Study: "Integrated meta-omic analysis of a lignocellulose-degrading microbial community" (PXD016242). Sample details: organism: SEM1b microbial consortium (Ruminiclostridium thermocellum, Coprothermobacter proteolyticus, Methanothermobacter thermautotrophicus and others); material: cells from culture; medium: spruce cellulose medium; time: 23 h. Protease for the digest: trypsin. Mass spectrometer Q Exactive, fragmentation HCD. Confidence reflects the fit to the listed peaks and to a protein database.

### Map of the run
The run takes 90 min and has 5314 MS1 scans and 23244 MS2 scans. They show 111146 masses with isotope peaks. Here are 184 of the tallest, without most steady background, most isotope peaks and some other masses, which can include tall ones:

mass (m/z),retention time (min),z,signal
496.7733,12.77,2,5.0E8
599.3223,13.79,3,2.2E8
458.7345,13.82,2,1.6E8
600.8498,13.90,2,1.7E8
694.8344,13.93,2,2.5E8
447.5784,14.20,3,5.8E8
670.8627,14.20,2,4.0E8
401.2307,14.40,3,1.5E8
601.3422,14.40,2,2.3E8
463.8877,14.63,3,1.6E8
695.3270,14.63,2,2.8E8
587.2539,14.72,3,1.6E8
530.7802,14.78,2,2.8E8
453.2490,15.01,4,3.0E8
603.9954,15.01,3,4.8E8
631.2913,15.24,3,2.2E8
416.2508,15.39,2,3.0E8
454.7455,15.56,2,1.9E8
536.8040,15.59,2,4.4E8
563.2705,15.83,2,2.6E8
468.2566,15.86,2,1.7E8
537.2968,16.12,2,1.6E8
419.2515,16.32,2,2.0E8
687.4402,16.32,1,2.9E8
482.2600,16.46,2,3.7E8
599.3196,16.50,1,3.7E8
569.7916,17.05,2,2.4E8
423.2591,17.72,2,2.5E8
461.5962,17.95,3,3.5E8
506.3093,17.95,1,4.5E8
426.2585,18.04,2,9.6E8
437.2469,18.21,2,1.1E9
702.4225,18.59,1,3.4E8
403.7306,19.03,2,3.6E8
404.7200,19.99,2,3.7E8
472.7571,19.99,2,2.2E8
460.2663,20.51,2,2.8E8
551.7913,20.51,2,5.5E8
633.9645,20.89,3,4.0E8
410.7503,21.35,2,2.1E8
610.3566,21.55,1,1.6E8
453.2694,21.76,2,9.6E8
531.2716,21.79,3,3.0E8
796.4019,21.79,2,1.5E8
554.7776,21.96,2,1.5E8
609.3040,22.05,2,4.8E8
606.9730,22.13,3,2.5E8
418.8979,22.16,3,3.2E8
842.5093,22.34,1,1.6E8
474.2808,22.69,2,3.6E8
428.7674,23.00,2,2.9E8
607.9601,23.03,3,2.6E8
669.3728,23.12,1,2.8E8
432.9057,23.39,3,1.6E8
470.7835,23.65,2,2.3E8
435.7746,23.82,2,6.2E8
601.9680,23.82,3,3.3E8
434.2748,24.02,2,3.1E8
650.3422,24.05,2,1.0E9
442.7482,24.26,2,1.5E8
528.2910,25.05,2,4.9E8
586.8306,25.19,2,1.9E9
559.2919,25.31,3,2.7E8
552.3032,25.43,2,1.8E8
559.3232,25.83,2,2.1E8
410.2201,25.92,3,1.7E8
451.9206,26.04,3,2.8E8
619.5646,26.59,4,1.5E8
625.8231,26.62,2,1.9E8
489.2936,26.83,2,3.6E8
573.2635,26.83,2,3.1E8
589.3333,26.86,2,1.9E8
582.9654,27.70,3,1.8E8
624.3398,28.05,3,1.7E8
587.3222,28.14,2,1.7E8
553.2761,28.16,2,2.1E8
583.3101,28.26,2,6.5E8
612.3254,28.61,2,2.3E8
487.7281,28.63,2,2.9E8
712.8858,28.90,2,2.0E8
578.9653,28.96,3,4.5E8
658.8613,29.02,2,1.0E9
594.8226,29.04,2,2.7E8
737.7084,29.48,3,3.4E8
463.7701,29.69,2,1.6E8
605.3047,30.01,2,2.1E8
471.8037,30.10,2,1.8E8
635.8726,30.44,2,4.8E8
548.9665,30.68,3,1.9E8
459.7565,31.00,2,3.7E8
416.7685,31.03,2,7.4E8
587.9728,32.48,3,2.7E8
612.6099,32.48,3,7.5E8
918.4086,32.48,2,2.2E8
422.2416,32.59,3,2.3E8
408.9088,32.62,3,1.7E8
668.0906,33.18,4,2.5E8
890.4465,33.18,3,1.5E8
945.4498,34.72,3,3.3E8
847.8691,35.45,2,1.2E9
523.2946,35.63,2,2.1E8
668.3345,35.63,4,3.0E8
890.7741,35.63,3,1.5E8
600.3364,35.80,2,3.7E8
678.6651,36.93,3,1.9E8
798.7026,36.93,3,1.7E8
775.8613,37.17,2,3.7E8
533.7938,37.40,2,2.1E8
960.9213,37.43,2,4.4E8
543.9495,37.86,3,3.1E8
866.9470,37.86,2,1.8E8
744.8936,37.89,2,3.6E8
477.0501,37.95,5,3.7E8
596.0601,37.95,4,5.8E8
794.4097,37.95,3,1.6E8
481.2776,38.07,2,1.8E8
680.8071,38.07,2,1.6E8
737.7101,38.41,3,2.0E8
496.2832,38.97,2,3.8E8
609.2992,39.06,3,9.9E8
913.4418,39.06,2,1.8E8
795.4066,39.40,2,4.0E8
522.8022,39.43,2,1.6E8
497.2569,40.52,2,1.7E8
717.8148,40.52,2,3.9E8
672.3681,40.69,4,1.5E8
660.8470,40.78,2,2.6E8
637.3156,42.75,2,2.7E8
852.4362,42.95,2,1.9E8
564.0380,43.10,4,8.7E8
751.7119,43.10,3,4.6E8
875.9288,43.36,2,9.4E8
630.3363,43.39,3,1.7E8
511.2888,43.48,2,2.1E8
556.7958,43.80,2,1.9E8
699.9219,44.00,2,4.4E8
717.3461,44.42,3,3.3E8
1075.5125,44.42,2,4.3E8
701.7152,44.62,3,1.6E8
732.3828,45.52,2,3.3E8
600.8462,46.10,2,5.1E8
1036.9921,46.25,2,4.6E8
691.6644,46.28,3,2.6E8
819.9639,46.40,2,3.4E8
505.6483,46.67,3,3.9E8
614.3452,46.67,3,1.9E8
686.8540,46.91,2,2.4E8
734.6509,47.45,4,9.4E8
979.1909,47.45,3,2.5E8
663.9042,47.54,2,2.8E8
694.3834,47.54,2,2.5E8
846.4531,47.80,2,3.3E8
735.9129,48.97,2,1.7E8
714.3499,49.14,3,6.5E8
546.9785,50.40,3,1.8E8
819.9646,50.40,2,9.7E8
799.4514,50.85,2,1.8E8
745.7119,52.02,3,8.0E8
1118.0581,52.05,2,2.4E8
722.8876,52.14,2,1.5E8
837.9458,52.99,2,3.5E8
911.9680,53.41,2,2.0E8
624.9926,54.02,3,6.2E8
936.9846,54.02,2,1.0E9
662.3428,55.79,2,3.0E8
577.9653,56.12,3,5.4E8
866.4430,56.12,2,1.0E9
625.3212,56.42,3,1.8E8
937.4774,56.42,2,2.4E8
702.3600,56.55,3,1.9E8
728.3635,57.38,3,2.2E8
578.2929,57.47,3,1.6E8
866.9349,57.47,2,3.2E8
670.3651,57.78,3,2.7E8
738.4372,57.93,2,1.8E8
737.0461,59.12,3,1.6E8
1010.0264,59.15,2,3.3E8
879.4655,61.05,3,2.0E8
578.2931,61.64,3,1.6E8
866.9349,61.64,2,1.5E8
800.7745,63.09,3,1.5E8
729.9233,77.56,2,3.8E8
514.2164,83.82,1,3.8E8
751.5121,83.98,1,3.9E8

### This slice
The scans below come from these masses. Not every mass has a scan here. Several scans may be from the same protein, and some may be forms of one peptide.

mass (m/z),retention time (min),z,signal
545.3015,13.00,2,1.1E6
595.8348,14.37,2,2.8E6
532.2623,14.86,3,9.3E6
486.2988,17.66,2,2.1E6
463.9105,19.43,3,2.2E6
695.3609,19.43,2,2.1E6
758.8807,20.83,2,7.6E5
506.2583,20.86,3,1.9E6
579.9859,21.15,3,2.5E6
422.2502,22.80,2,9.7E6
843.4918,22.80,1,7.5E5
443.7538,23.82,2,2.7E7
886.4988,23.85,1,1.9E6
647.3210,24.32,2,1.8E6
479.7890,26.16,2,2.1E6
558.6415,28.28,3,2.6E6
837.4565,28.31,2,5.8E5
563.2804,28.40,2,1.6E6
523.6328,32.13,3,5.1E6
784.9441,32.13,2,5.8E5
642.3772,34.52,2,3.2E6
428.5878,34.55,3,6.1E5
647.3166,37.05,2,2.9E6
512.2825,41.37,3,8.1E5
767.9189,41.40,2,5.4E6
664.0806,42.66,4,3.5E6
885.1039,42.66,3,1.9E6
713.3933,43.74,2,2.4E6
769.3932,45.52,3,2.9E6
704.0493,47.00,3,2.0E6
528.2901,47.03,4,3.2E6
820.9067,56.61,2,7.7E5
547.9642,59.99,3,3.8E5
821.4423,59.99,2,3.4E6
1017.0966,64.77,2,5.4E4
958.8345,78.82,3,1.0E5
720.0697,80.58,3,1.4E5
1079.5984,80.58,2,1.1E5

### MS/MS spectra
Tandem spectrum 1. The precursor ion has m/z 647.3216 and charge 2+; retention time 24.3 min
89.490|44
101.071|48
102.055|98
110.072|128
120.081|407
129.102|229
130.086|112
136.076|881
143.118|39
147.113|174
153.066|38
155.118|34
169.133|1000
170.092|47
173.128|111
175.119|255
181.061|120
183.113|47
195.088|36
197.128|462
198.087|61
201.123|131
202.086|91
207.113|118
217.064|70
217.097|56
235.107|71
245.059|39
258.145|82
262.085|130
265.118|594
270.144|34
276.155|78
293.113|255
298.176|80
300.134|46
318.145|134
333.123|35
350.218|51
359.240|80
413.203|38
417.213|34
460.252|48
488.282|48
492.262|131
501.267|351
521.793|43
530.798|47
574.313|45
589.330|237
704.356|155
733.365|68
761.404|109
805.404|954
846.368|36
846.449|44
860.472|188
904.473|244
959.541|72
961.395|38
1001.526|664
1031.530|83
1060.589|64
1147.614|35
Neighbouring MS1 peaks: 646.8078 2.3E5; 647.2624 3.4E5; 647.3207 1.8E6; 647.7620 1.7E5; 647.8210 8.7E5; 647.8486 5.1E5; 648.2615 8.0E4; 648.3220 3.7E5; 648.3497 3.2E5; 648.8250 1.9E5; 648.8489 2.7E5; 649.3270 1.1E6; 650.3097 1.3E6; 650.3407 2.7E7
Annotation: 169.133 (int. PV-CO), 805.404 (y7), 136.076 (immonium Y), 1001.526 (y9), 265.118 (a2), 197.128 (int. PV), 501.267 (y9 2+), 175.119 (y1), 293.113 (b2), 904.473 (y8), 589.330 (y5), 704.356 (y6), 492.262 (y9-H2O 2+), 201.123 (int. VT), 173.128 (int. VT-CO), 102.055 (immonium E), 298.176 (int. PVT), 359.240 (y3), 488.282 (y4), 183.113 (int. VT-H2O), 413.203 (int. PVTD)
What it could be:
1. YEPVTDTEALR, secure, 99%

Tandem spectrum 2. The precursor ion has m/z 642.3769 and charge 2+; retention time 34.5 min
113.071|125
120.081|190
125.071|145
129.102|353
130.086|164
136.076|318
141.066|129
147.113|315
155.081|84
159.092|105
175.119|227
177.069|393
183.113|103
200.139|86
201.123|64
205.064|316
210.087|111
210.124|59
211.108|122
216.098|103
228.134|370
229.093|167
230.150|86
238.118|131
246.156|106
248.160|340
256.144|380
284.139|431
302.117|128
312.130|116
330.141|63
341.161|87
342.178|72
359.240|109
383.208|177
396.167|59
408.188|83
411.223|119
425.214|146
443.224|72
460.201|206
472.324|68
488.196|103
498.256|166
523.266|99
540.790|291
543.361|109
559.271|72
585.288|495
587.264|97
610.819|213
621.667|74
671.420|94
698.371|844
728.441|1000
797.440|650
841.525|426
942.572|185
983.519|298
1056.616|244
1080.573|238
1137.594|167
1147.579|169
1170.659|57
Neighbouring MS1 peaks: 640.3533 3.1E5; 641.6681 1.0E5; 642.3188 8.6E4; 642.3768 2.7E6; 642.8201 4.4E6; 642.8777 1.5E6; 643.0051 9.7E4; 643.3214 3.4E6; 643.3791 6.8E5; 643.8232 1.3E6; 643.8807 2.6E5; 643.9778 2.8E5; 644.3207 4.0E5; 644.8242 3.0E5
Annotation: 728.441 (y7), 841.525 (y8), 228.134 (b2), 1056.616 (y10), 175.119 (y1), 942.572 (y9), 425.214 (b4-H2O), 211.108 (b2-NH3), 312.130 (int. NNT-H2O), 359.240 (y3), 543.361 (y5), 246.156 (y2), 671.420 (y6), 200.139 (a2), 443.224 (b4), 342.178 (b3), 472.324 (y4), 330.141 (int. NNT), 210.124 (b2-H2O), 1170.659 (y11)
What it could be:
1. INNTIGQALLAR, secure, 99%

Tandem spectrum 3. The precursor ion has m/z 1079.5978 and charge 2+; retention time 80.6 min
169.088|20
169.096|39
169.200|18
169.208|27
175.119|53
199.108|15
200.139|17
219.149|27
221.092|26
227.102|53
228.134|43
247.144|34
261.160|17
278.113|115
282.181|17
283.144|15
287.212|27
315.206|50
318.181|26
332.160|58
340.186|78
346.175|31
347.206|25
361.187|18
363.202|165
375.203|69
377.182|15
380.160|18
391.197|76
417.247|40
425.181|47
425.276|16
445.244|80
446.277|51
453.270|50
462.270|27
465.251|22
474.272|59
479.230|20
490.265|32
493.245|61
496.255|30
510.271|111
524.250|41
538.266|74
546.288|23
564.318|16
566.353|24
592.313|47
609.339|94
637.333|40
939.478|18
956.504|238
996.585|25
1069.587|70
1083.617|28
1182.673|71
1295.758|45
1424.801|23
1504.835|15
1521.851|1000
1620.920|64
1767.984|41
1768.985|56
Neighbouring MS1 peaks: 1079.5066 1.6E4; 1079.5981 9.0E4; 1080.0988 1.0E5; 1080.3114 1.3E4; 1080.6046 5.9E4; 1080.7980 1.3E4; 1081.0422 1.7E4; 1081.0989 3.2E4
Annotation: 1521.851 (y13), 956.504 (y8), 363.202 (a4), 278.113 (b3), 510.271 (a5), 609.339 (a6), 340.186 (int. PEL), 391.197 (b4), 538.266 (b5), 1182.673 (y10), 1069.587 (y9), 375.203 (int. GGIF), 1620.920 (y14), 1768.985 (y15 M+1), 227.102 (int. PE), 175.119 (y1), 453.270 (int. PELL), 1295.758 (y11), 228.134 (int. GGI), 1767.984 (y15), 417.247 (y3), 637.333 (b6), 169.096 (int. PA), 247.144 (int. FV), 219.149 (int. FV-CO), 318.181 (int. GIF), 221.092 (b2), 566.353 (int. PELLI), 1424.801 (y12), 546.288 (y4), 939.478 (y8-NH3), 261.160 (int. IF), 282.181 (int. IPA), 199.108 (int. PE-CO), 1504.835 (y13-NH3)
What it could be:
1. YGGIFVPELLIPALEELER, secure, 99%

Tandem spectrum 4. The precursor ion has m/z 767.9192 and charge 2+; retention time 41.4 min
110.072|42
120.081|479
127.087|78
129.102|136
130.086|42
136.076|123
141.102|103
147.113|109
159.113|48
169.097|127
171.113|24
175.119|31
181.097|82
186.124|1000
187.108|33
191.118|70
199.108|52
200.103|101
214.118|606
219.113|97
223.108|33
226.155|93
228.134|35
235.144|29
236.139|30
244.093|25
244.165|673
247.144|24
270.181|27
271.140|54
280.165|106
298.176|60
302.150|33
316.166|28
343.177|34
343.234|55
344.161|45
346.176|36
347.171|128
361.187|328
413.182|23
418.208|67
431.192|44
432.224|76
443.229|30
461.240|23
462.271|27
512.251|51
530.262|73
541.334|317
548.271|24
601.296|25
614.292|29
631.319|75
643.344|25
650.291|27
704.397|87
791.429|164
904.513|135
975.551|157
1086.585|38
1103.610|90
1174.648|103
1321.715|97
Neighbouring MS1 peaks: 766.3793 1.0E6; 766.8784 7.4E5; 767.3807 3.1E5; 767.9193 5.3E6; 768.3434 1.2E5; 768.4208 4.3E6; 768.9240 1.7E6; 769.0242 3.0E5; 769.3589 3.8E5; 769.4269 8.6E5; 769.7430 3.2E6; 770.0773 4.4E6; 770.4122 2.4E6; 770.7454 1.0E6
Annotation: 186.124 (a2), 244.165 (y2), 214.118 (b2), 120.081 (immonium F), 361.187 (b3), 541.334 (y5), 791.429 (y7), 975.551 (y9), 129.102 (y1-H2O), 904.513 (y8), 347.171 (int. FAQ), 136.076 (immonium Y), 147.113 (y1), 280.165 (int. PTV-H2O), 1174.648 (y11), 200.103 (int. AQ), 1321.715 (y12), 219.113 (int. FA), 226.155 (y2-H2O), 1103.610 (y10), 704.397 (y6), 181.097 (int. PT-H2O), 432.224 (b4), 631.319 (b6), 191.118 (int. FA-CO), 418.208 (int. FAQA), 298.176 (int. PTV), 343.234 (y3), 271.140 (int. AQA), 199.108 (int. PT), 344.161 (b3-NH3), 130.086 (y1-NH3), 1086.585 (y10-NH3), 343.177 (b3-H2O), 614.292 (b6-NH3), 171.113 (int. PT-CO), 247.144 (int. VF), 461.240 (int. ISYP)
What it could be:
1. NVFAQAISYPTVPK, secure, 99%

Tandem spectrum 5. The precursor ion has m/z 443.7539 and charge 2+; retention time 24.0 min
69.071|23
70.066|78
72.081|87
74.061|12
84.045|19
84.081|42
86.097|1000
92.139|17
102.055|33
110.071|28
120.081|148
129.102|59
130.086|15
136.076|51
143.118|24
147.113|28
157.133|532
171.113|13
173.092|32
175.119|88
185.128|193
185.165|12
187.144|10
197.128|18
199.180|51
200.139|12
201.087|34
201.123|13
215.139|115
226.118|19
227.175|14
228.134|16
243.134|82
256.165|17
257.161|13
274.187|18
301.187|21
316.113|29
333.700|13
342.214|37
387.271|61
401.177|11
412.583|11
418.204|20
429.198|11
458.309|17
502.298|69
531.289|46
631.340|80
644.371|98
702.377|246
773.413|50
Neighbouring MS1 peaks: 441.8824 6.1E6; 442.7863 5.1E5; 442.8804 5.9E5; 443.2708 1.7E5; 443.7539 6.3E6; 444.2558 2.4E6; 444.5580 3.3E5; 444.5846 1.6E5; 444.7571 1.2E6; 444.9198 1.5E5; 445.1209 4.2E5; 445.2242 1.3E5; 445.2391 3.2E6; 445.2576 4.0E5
Annotation: 86.097 (immonium L/I), 157.133 (a2), 702.377 (y6), 185.128 (b2), 175.119 (y1), 72.081 (immonium V), 631.340 (y5), 502.298 (y4), 387.271 (y3), 201.087 (int. AE), 102.055 (immonium E), 173.092 (int. AE-CO), 316.113 (int. AED), 84.045 (immonium E-H2O), 274.187 (y2), 256.165 (b3), 257.161 (y2-NH3), 429.198 (int. LAED)
What it could be:
1. ALAEDIVR, secure, 98%

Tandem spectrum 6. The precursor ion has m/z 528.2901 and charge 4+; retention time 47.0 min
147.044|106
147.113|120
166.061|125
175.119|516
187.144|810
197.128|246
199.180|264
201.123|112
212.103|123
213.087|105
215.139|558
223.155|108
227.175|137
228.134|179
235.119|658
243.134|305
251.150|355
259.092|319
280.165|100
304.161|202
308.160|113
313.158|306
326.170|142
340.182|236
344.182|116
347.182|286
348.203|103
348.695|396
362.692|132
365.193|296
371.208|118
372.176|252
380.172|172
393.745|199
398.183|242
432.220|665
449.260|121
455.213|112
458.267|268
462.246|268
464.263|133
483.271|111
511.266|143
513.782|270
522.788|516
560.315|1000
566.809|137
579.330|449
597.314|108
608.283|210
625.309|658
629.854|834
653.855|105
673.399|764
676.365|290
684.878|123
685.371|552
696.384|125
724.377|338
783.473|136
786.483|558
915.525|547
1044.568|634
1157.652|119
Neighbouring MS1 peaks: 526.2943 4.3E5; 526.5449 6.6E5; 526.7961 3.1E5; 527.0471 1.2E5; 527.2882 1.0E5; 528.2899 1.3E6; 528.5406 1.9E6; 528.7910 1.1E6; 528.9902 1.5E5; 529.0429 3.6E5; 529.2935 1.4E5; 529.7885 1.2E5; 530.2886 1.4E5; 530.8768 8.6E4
Annotation: 560.315 (y4), 629.854 (y10 2+), 187.144 (int. TL-CO), 673.399 (y5), 432.220 (y3), 235.119 (int. PH), 625.309 (b5), 1044.568 (y8), 215.139 (int. TL), 786.483 (y6), 685.371 (y11-NH3 2+), 915.525 (y7), 522.788 (y8 2+), 175.119 (y1), 579.330 (y9 2+), 251.150 (int. HL), 724.377 (b6), 259.092 (int. EE), 313.158 (b5 2+), 243.134 (int. LE), 365.193 (int. HLN), 513.782 (y8-H2O 2+), 462.246 (int. PHLN), 458.267 (y7 2+), 199.180 (int. LL-CO), 372.176 (int. LEE), 197.128 (int. TL-H2O), 398.183 (b3), 608.283 (b5-NH3), 304.161 (y2), 393.745 (y6 2+), 228.134 (int. LN), 380.172 (b3-H2O), 511.266 (b4), 326.170 (int. TLE-H2O), 227.175 (int. LL), 464.263 (int. HLNV), 362.692 (b6 2+), 696.384 (a6), 684.878 (y11-H2O 2+), 449.260 (y7-H2O 2+), 1157.652 (y9), 344.182 (int. TLE), 483.271 (a4), 223.155 (int. HL-CO), 597.314 (a5), 348.203 (int. PHL)
What it could be:
1. YPHLNVQTLEELLKQER, secure, 99%

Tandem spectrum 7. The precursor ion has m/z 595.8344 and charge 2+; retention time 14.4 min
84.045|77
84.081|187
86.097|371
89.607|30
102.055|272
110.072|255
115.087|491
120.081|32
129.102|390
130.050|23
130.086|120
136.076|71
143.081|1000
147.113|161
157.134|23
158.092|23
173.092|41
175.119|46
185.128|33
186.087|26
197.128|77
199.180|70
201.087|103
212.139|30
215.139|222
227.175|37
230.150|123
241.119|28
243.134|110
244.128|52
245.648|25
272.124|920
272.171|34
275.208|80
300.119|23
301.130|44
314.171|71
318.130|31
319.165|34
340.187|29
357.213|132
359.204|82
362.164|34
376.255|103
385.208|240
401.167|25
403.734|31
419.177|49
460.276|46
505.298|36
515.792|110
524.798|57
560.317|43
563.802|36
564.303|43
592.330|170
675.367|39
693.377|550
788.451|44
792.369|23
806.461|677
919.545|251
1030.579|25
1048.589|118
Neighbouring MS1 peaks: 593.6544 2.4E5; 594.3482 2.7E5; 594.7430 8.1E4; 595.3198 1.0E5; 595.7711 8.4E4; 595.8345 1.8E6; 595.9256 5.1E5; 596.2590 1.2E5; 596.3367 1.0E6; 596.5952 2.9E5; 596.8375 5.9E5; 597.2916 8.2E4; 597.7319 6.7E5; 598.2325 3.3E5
Annotation: 143.081 (b2), 272.124 (b3), 806.461 (y7), 693.377 (y6), 115.087 (a2), 129.102 (y1-H2O), 86.097 (immonium L/I), 102.055 (immonium E), 919.545 (y8), 385.208 (b4), 215.139 (int. IT), 84.081 (immonium K-NH3), 592.330 (y5), 147.113 (y1), 357.213 (a4), 230.150 (int. TK), 130.086 (y1-NH3), 1048.589 (y9), 515.792 (y9-H2O 2+), 243.134 (int. EI), 201.087 (int. AE), 376.255 (y3), 275.208 (y2), 197.128 (int. IT-H2O), 84.045 (immonium E-H2O), 314.171 (int. AEI), 199.180 (int. II-CO), 524.798 (y9 2+), 244.128 (a3), 419.177 (int. TSET), 460.276 (y8 2+), 788.451 (y7-H2O), 560.317 (y10 2+), 173.092 (int. AE-CO), 675.367 (y6-H2O), 227.175 (int. II), 505.298 (y4), 403.734 (y7 2+), 318.130 (int. TSE), 212.139 (int. TK-H2O), 1030.579 (y9-H2O), 300.119 (int. TSE-H2O)
What it could be:
1. AAEIITSETKK, secure, 99%

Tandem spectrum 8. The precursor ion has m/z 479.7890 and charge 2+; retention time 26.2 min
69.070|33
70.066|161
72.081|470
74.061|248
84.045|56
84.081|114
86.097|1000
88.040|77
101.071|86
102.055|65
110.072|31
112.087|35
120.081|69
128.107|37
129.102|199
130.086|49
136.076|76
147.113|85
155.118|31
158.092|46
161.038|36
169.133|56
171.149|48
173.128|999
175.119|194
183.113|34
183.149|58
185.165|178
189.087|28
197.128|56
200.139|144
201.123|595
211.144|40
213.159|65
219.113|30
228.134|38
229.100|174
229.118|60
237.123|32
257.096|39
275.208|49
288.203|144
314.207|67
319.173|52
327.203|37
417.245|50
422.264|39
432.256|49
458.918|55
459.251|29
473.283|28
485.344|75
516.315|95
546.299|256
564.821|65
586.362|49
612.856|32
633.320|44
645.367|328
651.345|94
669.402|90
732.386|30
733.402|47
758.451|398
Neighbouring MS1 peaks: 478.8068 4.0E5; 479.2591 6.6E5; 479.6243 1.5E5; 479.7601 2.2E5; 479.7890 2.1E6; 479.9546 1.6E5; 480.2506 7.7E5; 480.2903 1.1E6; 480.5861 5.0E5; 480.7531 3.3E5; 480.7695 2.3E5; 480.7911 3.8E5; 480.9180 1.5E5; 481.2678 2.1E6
Annotation: 86.097 (immonium L/I), 173.128 (a2), 201.123 (b2), 72.081 (immonium V), 758.451 (y7), 645.367 (y6), 546.299 (y5), 74.061 (a1), 175.119 (y1), 185.165 (int. VI-CO), 200.139 (int. NL-CO), 314.207 (b3), 213.159 (int. VI), 319.173 (y3), 432.256 (y4), 158.092 (y1-NH3), 228.134 (int. NL), 327.203 (int. IVN), 112.087 (immonium R-NH3), 183.113 (b2-H2O)
What it could be:
1. TVIVNLSGR, secure, 99%

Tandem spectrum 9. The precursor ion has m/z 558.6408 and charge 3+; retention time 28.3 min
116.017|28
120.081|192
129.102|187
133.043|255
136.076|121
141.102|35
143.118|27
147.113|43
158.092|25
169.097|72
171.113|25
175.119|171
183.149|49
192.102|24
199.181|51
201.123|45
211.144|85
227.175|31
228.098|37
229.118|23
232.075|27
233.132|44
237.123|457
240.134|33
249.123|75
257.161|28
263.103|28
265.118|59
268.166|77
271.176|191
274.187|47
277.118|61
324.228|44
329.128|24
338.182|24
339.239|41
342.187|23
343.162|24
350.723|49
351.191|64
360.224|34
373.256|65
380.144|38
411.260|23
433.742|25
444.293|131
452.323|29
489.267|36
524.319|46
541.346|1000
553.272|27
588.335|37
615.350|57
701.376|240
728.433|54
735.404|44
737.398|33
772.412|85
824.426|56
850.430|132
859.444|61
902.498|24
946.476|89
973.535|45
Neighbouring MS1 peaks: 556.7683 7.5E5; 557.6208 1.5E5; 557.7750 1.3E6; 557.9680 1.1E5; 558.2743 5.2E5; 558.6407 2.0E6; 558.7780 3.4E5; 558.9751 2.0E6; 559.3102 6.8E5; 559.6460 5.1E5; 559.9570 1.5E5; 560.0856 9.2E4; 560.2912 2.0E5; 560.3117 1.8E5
Annotation: 541.346 (y5), 133.043 (immonium C(cam)), 701.376 (y6), 120.081 (immonium F), 271.176 (y5 2+), 175.119 (y1), 444.293 (y4), 946.476 (y9), 211.144 (int. PL), 772.412 (y7), 268.166 (int. PAV), 249.123 (a2), 169.097 (int. PA), 373.256 (y3), 351.191 (y6 2+), 859.444 (y8), 277.118 (b2), 615.350 (b5), 728.433 (b6), 199.181 (int. LI-CO), 183.149 (int. PL-CO), 274.187 (y2), 524.319 (y5-NH3), 201.123 (int. IS), 973.535 (b9), 324.228 (int. PLI), 339.239 (int. KPL), 141.102 (int. PA-CO), 227.175 (int. LI), 452.323 (int. KPLI), 257.161 (y2-NH3), 143.118 (int. AV-CO), 232.075 (int. AC[Carbamidomethyl]), 171.113 (int. AV), 158.092 (y1-NH3), 902.498 (b8), 329.128 (int. AC[Carbamidomethyl]P), 411.260 (int. PLIS)
What it could be:
1. FEKPLISSAC[Carbamidomethyl]PAVVR, secure, 99%

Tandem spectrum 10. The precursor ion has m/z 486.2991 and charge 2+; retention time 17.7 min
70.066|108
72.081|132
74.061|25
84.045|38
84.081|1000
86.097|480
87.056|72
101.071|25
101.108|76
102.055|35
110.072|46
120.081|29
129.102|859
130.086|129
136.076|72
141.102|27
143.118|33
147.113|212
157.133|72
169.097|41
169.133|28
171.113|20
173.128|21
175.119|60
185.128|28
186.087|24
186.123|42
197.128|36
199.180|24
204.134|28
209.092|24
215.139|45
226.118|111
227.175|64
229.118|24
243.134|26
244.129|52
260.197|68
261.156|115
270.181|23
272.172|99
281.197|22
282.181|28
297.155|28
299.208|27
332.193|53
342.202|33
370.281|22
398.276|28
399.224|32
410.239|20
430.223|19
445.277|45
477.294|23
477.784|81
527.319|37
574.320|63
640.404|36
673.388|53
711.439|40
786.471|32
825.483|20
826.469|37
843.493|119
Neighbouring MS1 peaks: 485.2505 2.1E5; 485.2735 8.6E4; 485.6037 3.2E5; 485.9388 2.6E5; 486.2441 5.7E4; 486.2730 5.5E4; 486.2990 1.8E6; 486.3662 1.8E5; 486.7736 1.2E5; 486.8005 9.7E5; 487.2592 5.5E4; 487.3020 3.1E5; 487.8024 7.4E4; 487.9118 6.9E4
Annotation: 84.081 (immonium K-NH3), 129.102 (y1-H2O), 86.097 (immonium L/I), 147.113 (y1), 72.081 (immonium V), 130.086 (y1-NH3), 843.493 (y8), 261.156 (y2), 477.784 (precursor-NH3 2+), 101.108 (a1), 87.056 (immonium N), 574.320 (y5), 673.388 (y6), 332.193 (y3), 244.129 (y2-NH3), 445.277 (y4), 186.123 (b2), 169.097 (b2-NH3), 711.439 (b7), 84.045 (immonium E-H2O), 527.319 (b5), 826.469 (y8-NH3), 640.404 (b6), 102.055 (immonium E), 342.202 (int. LVE), 786.471 (y7), 399.224 (int. GLVE), 398.276 (b4), 282.181 (b3-NH3), 299.208 (b3), 270.181 (int. GLV), 477.294 (precursor-H2O 2+), 281.197 (b3-H2O), 370.281 (a4), 825.483 (b8)
What it could be:
1. KGLVELANK, secure, 99%

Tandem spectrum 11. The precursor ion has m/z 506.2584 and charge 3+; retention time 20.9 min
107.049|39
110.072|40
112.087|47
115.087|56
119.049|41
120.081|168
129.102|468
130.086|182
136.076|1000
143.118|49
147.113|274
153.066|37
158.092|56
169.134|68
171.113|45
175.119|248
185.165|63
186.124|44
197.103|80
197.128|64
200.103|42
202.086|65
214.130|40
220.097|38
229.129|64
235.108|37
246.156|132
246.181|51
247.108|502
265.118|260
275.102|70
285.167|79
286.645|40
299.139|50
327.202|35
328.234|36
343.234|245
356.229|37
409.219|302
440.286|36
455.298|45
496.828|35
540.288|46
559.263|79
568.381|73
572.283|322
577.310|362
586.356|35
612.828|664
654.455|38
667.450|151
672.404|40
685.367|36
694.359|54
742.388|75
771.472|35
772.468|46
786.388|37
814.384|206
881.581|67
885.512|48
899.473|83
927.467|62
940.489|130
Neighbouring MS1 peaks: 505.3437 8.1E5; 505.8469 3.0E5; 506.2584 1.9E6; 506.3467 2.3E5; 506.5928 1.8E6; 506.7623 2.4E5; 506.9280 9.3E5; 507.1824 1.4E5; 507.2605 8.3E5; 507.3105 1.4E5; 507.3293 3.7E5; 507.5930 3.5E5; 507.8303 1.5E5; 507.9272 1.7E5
Annotation: 136.076 (immonium Y), 612.828 (y11 2+), 577.310 (y10 2+), 572.283 (y4), 409.219 (y3), 265.118 (a2), 175.119 (y1), 814.384 (b8-H2O), 246.156 (y2), 940.489 (y8), 285.167 (int. AGR), 559.263 (b5-H2O), 742.388 (y6), 275.102 (b2-H2O), 229.129 (y2-NH3), 927.467 (b9-H2O), 158.092 (y1-NH3), 694.359 (y12 2+), 143.118 (int. GL-CO), 112.087 (immonium R-NH3), 540.288 (y9-NH3 2+), 171.113 (int. GL), 286.645 (y4 2+), 214.130 (int. GR), 235.108 (int. YA), 685.367 (y5)
What it could be:
1. EYAGRPTGLYYAR, secure, 99%

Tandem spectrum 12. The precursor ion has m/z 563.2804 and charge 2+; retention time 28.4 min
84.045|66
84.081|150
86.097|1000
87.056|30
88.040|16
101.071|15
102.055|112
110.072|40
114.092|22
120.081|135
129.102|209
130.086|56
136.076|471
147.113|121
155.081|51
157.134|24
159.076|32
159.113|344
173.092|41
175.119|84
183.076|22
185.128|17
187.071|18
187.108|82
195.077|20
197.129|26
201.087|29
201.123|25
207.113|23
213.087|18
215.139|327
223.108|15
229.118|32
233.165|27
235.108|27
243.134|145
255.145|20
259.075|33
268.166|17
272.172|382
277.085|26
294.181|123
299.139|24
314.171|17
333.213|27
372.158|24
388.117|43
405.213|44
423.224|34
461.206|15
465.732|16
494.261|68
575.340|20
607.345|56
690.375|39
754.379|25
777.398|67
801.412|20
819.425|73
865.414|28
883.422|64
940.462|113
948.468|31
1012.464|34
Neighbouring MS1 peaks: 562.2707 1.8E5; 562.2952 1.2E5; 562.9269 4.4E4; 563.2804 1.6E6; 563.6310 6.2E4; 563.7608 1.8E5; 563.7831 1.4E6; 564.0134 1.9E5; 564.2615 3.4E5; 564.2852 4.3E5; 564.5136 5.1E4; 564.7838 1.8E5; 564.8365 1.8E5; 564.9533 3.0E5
Annotation: 86.097 (immonium L/I), 215.139 (a2), 129.102 (y1-H2O), 84.081 (immonium K-NH3), 243.134 (b2), 120.081 (immonium F), 294.181 (y2), 147.113 (y1), 102.055 (immonium E), 819.425 (y7-CH4SO), 494.261 (y4), 84.045 (immonium E-H2O), 883.422 (y7), 607.345 (y5), 130.086 (y1-NH3), 405.213 (y3-H2O), 173.092 (int. AE-CO), 423.224 (y3), 1012.464 (y8), 259.075 (int. EM[Oxidation]-H2O), 948.468 (y8-CH4SO), 201.087 (int. AE), 865.414 (y7-H2O), 277.085 (int. EM[Oxidation]), 754.379 (y6), 157.134 (int. LA-CO), 183.076 (int. AE-H2O), 314.171 (int. LAE), 185.128 (int. LA), 461.206 (int. EM[Oxidation]LA)
What it could be:
1. LEEM[Oxidation]LAEFK, secure, 99%

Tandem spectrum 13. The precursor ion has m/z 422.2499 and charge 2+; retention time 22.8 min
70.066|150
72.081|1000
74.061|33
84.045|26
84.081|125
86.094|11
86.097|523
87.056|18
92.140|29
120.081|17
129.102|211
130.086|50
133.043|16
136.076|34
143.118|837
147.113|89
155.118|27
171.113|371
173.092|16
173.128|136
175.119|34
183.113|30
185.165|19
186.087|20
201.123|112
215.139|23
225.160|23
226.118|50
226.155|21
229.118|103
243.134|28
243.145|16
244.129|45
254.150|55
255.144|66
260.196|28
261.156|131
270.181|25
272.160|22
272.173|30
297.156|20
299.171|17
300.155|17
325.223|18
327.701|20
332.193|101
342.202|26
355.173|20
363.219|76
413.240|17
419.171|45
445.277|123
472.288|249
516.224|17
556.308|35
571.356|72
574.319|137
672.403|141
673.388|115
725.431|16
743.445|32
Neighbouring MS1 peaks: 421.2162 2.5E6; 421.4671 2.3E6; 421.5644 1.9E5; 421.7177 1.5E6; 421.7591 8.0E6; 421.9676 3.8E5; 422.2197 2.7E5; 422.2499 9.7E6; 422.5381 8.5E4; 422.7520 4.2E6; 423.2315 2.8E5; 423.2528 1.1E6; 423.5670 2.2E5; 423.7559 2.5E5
Against scan 10, the neutral mass is about 128.10 Da lighter. Recurring here: scan 10's y1, y2, y3, y4, y5 and y6. Moved by the same mass: scan 10's b3 to 171.113 (b2 here), b4 to 270.181 (b3 here).
Annotation: 72.081 (immonium V), 143.118 (a2), 86.097 (immonium L/I), 171.113 (b2), 129.102 (y1-H2O), 574.319 (y5), 261.156 (y2), 84.081 (immonium K-NH3), 445.277 (y4), 673.388 (y6), 201.123 (int. VE-CO), 229.118 (int. VE), 332.193 (y3), 147.113 (y1), 130.086 (y1-NH3), 244.129 (y2-NH3), 556.308 (y5-H2O), 243.134 (int. EL), 342.202 (int. LVE), 84.045 (immonium E-H2O), 270.181 (b3), 215.139 (int. EL-CO), 186.087 (int. AN), 87.056 (immonium N), 299.171 (int. LAN), 413.240 (precursor-H2O 2+), 243.145 (y2-H2O)
What it could be:
1. GLVELANK, secure, 99%

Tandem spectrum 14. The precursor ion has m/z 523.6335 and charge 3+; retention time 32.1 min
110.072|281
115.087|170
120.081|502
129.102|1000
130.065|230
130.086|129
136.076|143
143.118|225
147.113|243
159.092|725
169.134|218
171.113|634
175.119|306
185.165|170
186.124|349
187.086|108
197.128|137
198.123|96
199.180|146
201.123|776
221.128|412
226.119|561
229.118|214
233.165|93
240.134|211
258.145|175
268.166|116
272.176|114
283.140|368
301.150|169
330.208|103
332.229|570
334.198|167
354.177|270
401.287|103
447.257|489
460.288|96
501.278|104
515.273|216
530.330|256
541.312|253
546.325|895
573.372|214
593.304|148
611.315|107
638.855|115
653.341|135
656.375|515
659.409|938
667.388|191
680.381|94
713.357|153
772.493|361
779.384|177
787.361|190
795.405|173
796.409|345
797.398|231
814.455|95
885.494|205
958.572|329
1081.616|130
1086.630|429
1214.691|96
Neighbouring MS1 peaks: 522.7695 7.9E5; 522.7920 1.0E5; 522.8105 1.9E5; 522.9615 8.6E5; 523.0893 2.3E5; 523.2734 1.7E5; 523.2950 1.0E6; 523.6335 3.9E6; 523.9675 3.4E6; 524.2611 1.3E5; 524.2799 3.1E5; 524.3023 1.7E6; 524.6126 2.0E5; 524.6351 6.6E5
Annotation: 129.102 (y1-H2O), 659.409 (y6), 546.325 (y5), 159.092 (immonium W), 171.113 (b2), 332.229 (y3), 226.119 (int. PQ), 656.375 (y12 2+), 447.257 (y4), 1086.630 (y10), 283.140 (int. PQG), 772.493 (y7), 186.124 (int. GK), 958.572 (y8), 354.177 (int. PQGA), 147.113 (y1), 797.398 (b8), 143.118 (a2), 240.134 (b3-H2O), 779.384 (b8-H2O), 258.145 (b3), 301.150 (int. DGK), 593.304 (b7-H2O), 653.341 (int. PQGAWI), 130.086 (y1-NH3), 611.315 (b7), 330.208 (y6 2+), 198.123 (int. PQ-CO), 1214.691 (y11)
What it could be:
1. IGSPQGAWIIVDGKK, secure, 99%

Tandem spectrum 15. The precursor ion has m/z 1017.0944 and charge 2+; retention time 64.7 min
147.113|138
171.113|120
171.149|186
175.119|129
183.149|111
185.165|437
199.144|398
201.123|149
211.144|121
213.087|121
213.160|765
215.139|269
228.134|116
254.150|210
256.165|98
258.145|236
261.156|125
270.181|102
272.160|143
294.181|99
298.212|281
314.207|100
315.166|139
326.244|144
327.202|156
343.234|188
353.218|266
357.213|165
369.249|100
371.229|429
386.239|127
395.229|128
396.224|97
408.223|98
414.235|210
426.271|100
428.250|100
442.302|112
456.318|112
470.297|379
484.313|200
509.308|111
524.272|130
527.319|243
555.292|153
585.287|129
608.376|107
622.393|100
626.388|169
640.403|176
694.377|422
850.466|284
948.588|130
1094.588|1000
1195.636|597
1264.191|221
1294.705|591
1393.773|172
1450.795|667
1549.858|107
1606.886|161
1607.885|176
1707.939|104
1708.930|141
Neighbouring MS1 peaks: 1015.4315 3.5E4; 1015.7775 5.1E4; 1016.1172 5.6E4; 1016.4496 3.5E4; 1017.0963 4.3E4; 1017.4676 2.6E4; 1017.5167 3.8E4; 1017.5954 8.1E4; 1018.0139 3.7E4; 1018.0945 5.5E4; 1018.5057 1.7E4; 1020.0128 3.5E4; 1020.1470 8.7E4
Annotation: none made
What it could be: unidentified

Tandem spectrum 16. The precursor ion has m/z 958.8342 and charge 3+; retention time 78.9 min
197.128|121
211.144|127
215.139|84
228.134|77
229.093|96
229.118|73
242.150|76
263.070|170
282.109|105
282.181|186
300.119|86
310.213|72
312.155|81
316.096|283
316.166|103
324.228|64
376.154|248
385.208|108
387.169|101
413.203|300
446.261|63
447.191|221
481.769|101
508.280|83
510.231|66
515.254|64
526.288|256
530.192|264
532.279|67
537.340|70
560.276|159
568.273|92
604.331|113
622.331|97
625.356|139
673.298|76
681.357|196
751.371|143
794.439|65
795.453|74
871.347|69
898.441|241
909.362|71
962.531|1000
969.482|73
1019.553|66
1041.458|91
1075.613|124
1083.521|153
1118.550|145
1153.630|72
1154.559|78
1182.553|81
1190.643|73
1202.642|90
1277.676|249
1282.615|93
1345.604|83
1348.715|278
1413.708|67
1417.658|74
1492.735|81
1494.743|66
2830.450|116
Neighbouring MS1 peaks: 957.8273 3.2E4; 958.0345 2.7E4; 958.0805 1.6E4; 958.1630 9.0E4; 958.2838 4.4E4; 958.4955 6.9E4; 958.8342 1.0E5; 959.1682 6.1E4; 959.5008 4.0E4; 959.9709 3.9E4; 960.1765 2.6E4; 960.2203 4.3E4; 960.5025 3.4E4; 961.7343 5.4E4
Annotation: 962.531 (y8), 413.203 (b4), 1348.715 (y12), 526.288 (b5), 1277.676 (y11), 681.357 (y5), 282.181 (int. IPA), 625.356 (b6), 1075.613 (y9), 385.208 (a4), 282.109 (b3-H2O), 481.769 (y8 2+), 229.093 (int. GNG), 568.273 (y4), 300.119 (b3), 508.280 (b5-H2O), 228.134 (int. GLG), 1190.643 (y10), 1413.708 (b14), 794.439 (y6), 324.228 (int. PLI)
What it could be:
1. DSPLIVGLGNGENFIASDIPAILEYTR, secure, 99%

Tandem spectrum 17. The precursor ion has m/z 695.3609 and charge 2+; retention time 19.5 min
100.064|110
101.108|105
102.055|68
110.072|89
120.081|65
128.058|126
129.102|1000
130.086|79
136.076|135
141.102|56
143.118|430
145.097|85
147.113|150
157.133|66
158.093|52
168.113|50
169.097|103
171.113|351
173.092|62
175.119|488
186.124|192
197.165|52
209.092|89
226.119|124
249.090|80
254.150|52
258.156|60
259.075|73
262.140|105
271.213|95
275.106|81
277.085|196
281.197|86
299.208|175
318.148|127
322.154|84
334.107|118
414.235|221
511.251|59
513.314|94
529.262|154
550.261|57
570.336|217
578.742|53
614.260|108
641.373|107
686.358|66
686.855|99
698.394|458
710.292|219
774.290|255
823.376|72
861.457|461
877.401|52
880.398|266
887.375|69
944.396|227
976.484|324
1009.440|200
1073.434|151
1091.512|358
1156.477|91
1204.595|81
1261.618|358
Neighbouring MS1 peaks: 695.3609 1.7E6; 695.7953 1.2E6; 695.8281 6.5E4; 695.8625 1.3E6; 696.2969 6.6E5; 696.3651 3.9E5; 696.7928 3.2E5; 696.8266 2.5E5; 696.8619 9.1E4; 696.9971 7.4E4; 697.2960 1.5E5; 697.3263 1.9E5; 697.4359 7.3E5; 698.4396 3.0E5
Annotation: 175.119 (y1), 861.457 (y9), 698.394 (y8), 143.118 (int. GI-CO), 1261.618 (y13), 1091.512 (y11), 171.113 (int. GI), 976.484 (y10), 414.235 (b4), 570.336 (y6), 186.124 (b2), 299.208 (b3), 529.262 (b5), 136.076 (immonium Y), 226.119 (int. AGP), 641.373 (y7), 101.108 (a1), 169.097 (b2-NH3), 686.855 (precursor-H2O 2+ M+1), 271.213 (a3), 513.314 (y5), 281.197 (b3-H2O), 1204.595 (y12), 686.358 (precursor-H2O 2+), 511.251 (b5-H2O), 550.261 (b12-NH3 2+), 158.093 (y1-NH3), 877.401 (b9), 168.113 (b2-H2O)
What it could be:
1. KGIDDYGAGPAAVR, secure, 99%

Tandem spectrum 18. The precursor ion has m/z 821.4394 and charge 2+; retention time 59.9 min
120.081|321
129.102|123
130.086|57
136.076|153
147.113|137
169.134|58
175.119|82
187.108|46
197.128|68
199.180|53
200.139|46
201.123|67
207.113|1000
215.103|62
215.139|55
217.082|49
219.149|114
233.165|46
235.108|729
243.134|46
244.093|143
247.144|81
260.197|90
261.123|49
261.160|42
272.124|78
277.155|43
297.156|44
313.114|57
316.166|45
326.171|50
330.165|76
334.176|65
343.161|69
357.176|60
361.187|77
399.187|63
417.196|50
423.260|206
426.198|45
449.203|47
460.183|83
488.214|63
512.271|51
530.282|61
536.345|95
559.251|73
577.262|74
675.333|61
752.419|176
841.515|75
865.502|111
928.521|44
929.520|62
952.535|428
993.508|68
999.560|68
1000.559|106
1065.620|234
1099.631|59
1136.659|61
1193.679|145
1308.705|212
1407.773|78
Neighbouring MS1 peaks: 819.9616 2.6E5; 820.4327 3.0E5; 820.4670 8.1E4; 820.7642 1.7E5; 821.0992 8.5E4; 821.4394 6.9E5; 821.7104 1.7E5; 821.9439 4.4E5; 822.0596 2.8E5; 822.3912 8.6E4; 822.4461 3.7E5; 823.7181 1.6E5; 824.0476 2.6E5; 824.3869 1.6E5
Annotation: 207.113 (a2), 235.108 (b2), 952.535 (y8), 120.081 (immonium F), 1065.620 (y9), 1308.705 (y12), 423.260 (y3), 752.419 (y6), 136.076 (immonium Y), 1193.679 (y11), 244.093 (int. DGA), 147.113 (y1), 129.102 (y1-H2O), 219.149 (int. FV-CO), 865.502 (y7), 536.345 (y4), 260.197 (y2), 247.144 (int. FV), 1407.773 (y13), 272.124 (int. VDG), 330.165 (int. ISE), 577.262 (b6), 559.251 (b6-H2O), 343.161 (int. VDGA), 201.123 (int. IS), 334.176 (b3), 488.214 (b5-H2O), 215.103 (int. VD), 1136.659 (y10), 357.176 (int. DGAI), 130.086 (y1-NH3), 215.139 (int. EI-CO), 417.196 (int. SISE), 217.082 (int. SE), 449.203 (b4), 187.108 (int. VD-CO), 243.134 (int. EI), 316.166 (b3-H2O), 277.155 (int. IY)
What it could be:
1. SFVDGAISISEIYLK, secure, 99%

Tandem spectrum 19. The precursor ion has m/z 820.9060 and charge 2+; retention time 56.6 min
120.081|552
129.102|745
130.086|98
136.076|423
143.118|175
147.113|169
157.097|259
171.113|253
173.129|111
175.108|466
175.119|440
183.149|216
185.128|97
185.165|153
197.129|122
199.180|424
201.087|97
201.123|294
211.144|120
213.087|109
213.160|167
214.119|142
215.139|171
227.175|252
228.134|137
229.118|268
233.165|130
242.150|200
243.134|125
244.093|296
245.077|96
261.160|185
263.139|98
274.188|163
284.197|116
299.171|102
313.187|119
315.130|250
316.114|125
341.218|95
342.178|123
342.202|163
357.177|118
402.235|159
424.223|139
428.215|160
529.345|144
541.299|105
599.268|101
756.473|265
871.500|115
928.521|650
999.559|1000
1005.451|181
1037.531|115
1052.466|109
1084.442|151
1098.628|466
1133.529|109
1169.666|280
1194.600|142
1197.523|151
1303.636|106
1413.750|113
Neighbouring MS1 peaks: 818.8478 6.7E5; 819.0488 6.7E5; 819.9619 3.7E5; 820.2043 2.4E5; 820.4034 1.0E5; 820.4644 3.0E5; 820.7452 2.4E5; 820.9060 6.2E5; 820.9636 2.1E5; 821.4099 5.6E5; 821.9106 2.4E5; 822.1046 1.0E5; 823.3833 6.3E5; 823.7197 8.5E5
Annotation: 120.081 (immonium F), 175.108 (y2), 157.097 (y2-H2O), 1084.442 (b10), 1197.523 (b11), 313.187 (y4-H2O), 1133.529 (b11-CH4SO), 1303.636 (b13-CH4SO), 599.268 (b11 2+)
What it could be:
1. GDKDM[Oxidation]FM[Oxidation]VAGLLGVGV, uncertain, 60%
Further peaks fit a co-eluting peptide: LLDQAVAGDNIGALLR/2 at m/z 819.97, with 175.119 (y1), 227.175 (b2), 342.202 (b3), 529.345 (y5), 541.299 (b5), 756.473 (y7), 871.500 (y8), 928.521 (y9), 999.559 (y10), 1098.628 (y11), 1169.666 (y12)

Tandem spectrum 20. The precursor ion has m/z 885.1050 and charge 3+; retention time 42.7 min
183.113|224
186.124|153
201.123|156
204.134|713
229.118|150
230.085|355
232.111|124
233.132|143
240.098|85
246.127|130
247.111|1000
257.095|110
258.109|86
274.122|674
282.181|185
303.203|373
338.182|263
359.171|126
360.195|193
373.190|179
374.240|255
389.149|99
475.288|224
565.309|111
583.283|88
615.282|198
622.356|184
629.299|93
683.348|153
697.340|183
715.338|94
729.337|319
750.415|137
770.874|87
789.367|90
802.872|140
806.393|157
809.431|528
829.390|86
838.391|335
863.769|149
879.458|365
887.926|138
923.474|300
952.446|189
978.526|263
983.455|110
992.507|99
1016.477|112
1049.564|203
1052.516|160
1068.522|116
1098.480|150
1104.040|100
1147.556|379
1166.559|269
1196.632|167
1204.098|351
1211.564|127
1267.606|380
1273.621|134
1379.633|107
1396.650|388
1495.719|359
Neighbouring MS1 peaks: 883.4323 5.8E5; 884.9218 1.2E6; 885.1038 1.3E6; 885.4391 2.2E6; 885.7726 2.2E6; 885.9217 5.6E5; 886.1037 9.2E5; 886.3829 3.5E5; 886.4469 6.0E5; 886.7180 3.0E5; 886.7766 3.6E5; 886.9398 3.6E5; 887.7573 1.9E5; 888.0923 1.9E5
Annotation: 247.111 (b2), 204.134 (y2), 1147.556 (y21 2+), 303.203 (y3), 879.458 (y8), 1204.098 (y22 2+), 838.391 (b15 2+), 729.337 (b13 2+), 978.526 (y9), 374.240 (y4), 183.113 (b2-CH4SO), 475.288 (y5), 1049.564 (y10), 615.282 (b11 2+), 360.195 (b3), 952.446 (b17 2+), 622.356 (y6), 1196.632 (y11), 201.123 (int. IS), 186.124 (y2-H2O), 229.118 (int. DL), 863.769 (precursor-CH4SO 3+), 802.872 (b14 2+), 887.926 (b16 2+), 750.415 (y7), 1068.522 (y19 2+), 1016.477 (b18 2+), 1104.040 (y20 2+), 258.109 (int. EQ), 829.390 (b15-H2O 2+), 240.098 (int. EQ-H2O)
What it could be:
1. VM[Oxidation]ISATHSRDDLDFAVEQFTAVGK, secure, 99%

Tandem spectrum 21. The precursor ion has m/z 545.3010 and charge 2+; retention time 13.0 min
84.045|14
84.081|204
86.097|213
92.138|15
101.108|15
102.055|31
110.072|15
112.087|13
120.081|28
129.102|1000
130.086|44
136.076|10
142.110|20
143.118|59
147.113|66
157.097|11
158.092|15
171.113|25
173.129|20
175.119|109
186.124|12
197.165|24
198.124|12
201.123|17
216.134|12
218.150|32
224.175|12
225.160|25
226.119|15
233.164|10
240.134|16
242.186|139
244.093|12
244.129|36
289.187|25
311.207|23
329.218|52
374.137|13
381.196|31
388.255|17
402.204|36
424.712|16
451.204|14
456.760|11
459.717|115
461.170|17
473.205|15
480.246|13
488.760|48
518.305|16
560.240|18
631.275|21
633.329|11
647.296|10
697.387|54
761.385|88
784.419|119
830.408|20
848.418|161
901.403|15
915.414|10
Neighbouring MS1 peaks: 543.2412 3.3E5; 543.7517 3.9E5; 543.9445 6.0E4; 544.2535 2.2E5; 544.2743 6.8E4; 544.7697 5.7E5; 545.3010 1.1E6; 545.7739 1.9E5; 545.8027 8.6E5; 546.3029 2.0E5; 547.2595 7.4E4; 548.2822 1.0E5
Annotation: 129.102 (y1-H2O), 86.097 (immonium L/I), 84.081 (immonium K-NH3), 848.418 (y8), 242.186 (b2), 784.419 (y8-CH4SO), 761.385 (y7), 147.113 (y1), 697.387 (y7-CH4SO), 329.218 (b3), 488.760 (y9 2+), 130.086 (y1-NH3), 218.150 (y2), 102.055 (immonium E), 381.196 (y7 2+), 225.160 (b2-NH3), 289.187 (y3), 311.207 (b3-H2O), 830.408 (y8-H2O), 388.255 (y4), 201.123 (y2-NH3), 461.170 (int. SPM[Oxidation]E), 424.712 (y8 2+), 473.205 (int. PM[Oxidation]EV), 101.108 (immonium K), 84.045 (immonium E-H2O), 374.137 (int. PM[Oxidation]E), 480.246 (y9-NH3 2+), 224.175 (b2-H2O), 456.760 (y9-CH4SO 2+)
What it could be:
1. LKSPM[Oxidation]EVAAK, secure, 99%

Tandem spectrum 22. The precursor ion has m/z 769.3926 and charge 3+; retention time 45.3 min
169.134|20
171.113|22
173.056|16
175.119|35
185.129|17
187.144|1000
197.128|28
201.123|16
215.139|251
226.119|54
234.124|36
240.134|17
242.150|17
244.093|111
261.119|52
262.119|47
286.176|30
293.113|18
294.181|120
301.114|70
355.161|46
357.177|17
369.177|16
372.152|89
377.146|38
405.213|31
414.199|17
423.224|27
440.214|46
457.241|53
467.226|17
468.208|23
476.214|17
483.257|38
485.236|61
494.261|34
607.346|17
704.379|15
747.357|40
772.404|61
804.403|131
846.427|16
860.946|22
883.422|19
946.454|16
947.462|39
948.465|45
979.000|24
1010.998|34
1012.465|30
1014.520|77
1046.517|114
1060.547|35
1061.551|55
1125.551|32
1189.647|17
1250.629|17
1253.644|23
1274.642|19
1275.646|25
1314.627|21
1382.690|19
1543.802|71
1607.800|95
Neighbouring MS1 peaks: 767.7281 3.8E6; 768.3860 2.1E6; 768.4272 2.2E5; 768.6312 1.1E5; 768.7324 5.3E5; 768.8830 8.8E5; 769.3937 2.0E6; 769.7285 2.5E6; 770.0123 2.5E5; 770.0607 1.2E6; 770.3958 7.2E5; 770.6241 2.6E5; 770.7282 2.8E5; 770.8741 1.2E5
Relative to scan 12, this peptide measures about 1180.61 Da heavier. The peaks in common include that scan's y2, y3, y4, y5, y7 and y8.
Annotation: 187.144 (a2), 215.139 (b2), 804.403 (y13 2+), 294.181 (y2), 1046.517 (y18 2+), 244.093 (int. DQ), 1607.800 (y13), 372.152 (int. AGDQ), 1014.520 (y18-CH4SO 2+), 1543.802 (y13-CH4SO), 301.114 (int. GDQ), 772.404 (y13-CH4SO 2+), 1061.551 (y9-CH4SO), 226.119 (int. PQ), 440.214 (b5-H2O), 355.161 (int. PQE), 948.465 (y8-CH4SO), 747.357 (y12-NH3 2+), 483.257 (int. PQEK), 494.261 (y4), 1010.998 (y17 2+), 1125.551 (y9), 405.213 (y3-H2O), 286.176 (b3), 1012.465 (y8), 197.128 (b2-H2O), 423.224 (y3), 979.000 (y17-CH4SO 2+), 1253.644 (y10), 860.946 (y14 2+), 1382.690 (y11), 883.422 (y7), 185.129 (int. IA), 607.346 (y5), 1189.647 (y10-CH4SO), 242.150 (int. QL), 414.199 (int. GDQL), 357.177 (int. DQL), 173.056 (int. GD), 369.177 (y6-NH3 2+)
What it could be:
1. TIAGDQLPQEKLEEM[Oxidation]LAEFK, secure, 99%

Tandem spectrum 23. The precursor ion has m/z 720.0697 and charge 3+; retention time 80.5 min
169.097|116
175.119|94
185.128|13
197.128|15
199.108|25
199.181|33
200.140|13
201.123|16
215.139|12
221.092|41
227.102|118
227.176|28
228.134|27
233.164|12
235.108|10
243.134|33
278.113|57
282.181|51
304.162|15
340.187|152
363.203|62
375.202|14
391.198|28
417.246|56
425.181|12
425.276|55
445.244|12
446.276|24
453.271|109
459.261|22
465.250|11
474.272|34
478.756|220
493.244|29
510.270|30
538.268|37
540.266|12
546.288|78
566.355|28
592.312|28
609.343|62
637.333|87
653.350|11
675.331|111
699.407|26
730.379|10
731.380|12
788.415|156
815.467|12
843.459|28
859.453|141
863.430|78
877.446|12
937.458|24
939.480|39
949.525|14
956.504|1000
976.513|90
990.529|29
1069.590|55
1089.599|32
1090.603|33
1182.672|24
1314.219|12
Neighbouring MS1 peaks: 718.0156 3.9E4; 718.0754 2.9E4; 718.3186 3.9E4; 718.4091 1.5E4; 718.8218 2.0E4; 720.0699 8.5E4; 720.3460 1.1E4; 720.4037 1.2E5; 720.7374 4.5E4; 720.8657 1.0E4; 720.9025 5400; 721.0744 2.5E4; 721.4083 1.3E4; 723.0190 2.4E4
Same neutral mass as scan 3, in a different charge state and at about the same time. Shared peaks include scan 3's b5, b6, y1, y3, y4, y8, y9 and y10.
Annotation: 956.504 (y8), 478.756 (y8 2+), 788.415 (y6), 340.187 (int. PEL), 859.453 (y7), 227.102 (int. PE), 169.097 (int. PA), 675.331 (y5), 453.271 (int. PELL), 175.119 (y1), 976.513 (b9), 637.333 (b6), 546.288 (y4), 863.430 (b8), 363.203 (a4), 609.343 (a6), 278.113 (b3), 417.246 (y3), 1069.590 (y9), 282.181 (int. IPA), 221.092 (b2), 939.480 (y8-NH3), 538.268 (b5), 1090.603 (b10 M+1), 243.134 (int. EL), 199.181 (int. LL-CO), 1089.599 (b10), 510.270 (a5), 566.355 (int. PELLI), 391.198 (b4), 227.176 (int. LL), 228.134 (int. GGI), 199.108 (int. PE-CO), 1182.672 (y10), 197.128 (int. VP), 304.162 (y2), 375.202 (int. GGIF), 185.128 (int. AL), 215.139 (int. EL-CO), 540.266 (int. PALEE), 653.350 (int. PALEEL)
What it could be:
1. YGGIFVPELLIPALEELER, secure, 99%

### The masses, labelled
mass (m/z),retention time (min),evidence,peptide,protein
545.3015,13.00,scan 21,LKSPM[Oxidation]EVAAK,Fe-S cluster domain protein (A3DC94)
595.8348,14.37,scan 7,AAEIITSETKK,Fe-S cluster domain protein (A3DC94)
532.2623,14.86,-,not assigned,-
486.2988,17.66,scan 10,KGLVELANK,2-aminoadipate transaminase (A0A1H3CEZ7)
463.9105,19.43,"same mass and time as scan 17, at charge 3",KGIDDYGAGPAAVR,COPRO5265_1289
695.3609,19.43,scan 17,KGIDDYGAGPAAVR,COPRO5265_1289
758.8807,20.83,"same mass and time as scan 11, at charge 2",EYAGRPTGLYYAR,a variant or close relative of trpB1
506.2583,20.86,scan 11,EYAGRPTGLYYAR,a variant or close relative of trpB1
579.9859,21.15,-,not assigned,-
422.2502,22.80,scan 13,GLVELANK,2-aminoadipate transaminase (A0A1H3CEZ7)
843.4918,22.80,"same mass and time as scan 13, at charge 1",GLVELANK,2-aminoadipate transaminase (A0A1H3CEZ7)
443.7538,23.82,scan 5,ALAEDIVR,Fe-S cluster domain protein (A3DC94)
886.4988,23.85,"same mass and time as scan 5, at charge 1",ALAEDIVR,Fe-S cluster domain protein (A3DC94)
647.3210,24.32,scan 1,YEPVTDTEALR,trpB1
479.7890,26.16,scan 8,TVIVNLSGR,trpB1
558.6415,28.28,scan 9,FEKPLISSAC[Carbamidomethyl]PAVVR,Fe-S cluster domain protein (A3DC94)
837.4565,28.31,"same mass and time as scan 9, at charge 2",FEKPLISSAC[Carbamidomethyl]PAVVR,Fe-S cluster domain protein (A3DC94)
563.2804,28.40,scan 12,LEEM[Oxidation]LAEFK,COPRO5265_1289
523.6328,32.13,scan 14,IGSPQGAWIIVDGKK,COPRO5265_1289
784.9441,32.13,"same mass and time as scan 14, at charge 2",IGSPQGAWIIVDGKK,COPRO5265_1289
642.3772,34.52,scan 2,INNTIGQALLAR,trpB1
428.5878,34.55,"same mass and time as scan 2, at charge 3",INNTIGQALLAR,trpB1
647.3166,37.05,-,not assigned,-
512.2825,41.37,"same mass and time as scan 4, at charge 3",NVFAQAISYPTVPK,COPRO5265_1289
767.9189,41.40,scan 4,NVFAQAISYPTVPK,COPRO5265_1289
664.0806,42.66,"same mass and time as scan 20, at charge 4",VM[Oxidation]ISATHSRDDLDFAVEQFTAVGK,COPRO5265_1289
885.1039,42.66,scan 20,VM[Oxidation]ISATHSRDDLDFAVEQFTAVGK,COPRO5265_1289
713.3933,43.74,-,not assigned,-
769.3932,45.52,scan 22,TIAGDQLPQEKLEEM[Oxidation]LAEFK,COPRO5265_1289
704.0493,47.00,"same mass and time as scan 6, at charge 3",YPHLNVQTLEELLKQER,COPRO5265_1289
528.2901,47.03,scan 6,YPHLNVQTLEELLKQER,COPRO5265_1289
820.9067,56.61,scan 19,GDKDM[Oxidation]FM[Oxidation]VAGLLGVGV (uncertain),"trpB1, if the peptide is right"
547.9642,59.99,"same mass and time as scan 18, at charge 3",SFVDGAISISEIYLK,Fe-S cluster domain protein (A3DC94)
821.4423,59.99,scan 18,SFVDGAISISEIYLK,Fe-S cluster domain protein (A3DC94)
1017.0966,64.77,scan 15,not assigned,-
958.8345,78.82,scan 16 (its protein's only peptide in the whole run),DSPLIVGLGNGENFIASDIPAILEYTR,glmS (rests on one peptide)
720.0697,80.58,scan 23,YGGIFVPELLIPALEELER,trpB1
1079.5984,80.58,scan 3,YGGIFVPELLIPALEELER,trpB1

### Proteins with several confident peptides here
- Scans 1, 2, 3, 8, 11 and 23: 5 peptides of Tryptophan synthase beta chain 1 (trpB1, O27696, Methanothermobacter thermautotrophicus) or of its close relatives. Scan 19 may belong here too.
- Scans 4, 6, 12, 14, 17, 20 and 22: 7 peptides of 8-amino-7-oxononanoate synthase (COPRO5265_1289, B5Y9Z4, Coprothermobacter proteolyticus). These scans cover residues 25-39, 63-96, 149-165, 343-356 and 363-386 of its 393 residues.
- Scans 5, 7, 9, 18 and 21: 5 peptides of Fe-S cluster domain protein (Cthe_0335, A3DC94, Acetivibrio thermocellus). These scans cover residues 114-124, 131-145, 161-170, 211-225 and 391-398 of its 448 residues.
- Scans 10 and 13: 2 peptides of 2-aminoadipate transaminase (SAMN05660923_02478, A0A1H3CEZ7, Tepidimicrobium xylanilyticum). These scans cover residues 187-195 of its 394 residues.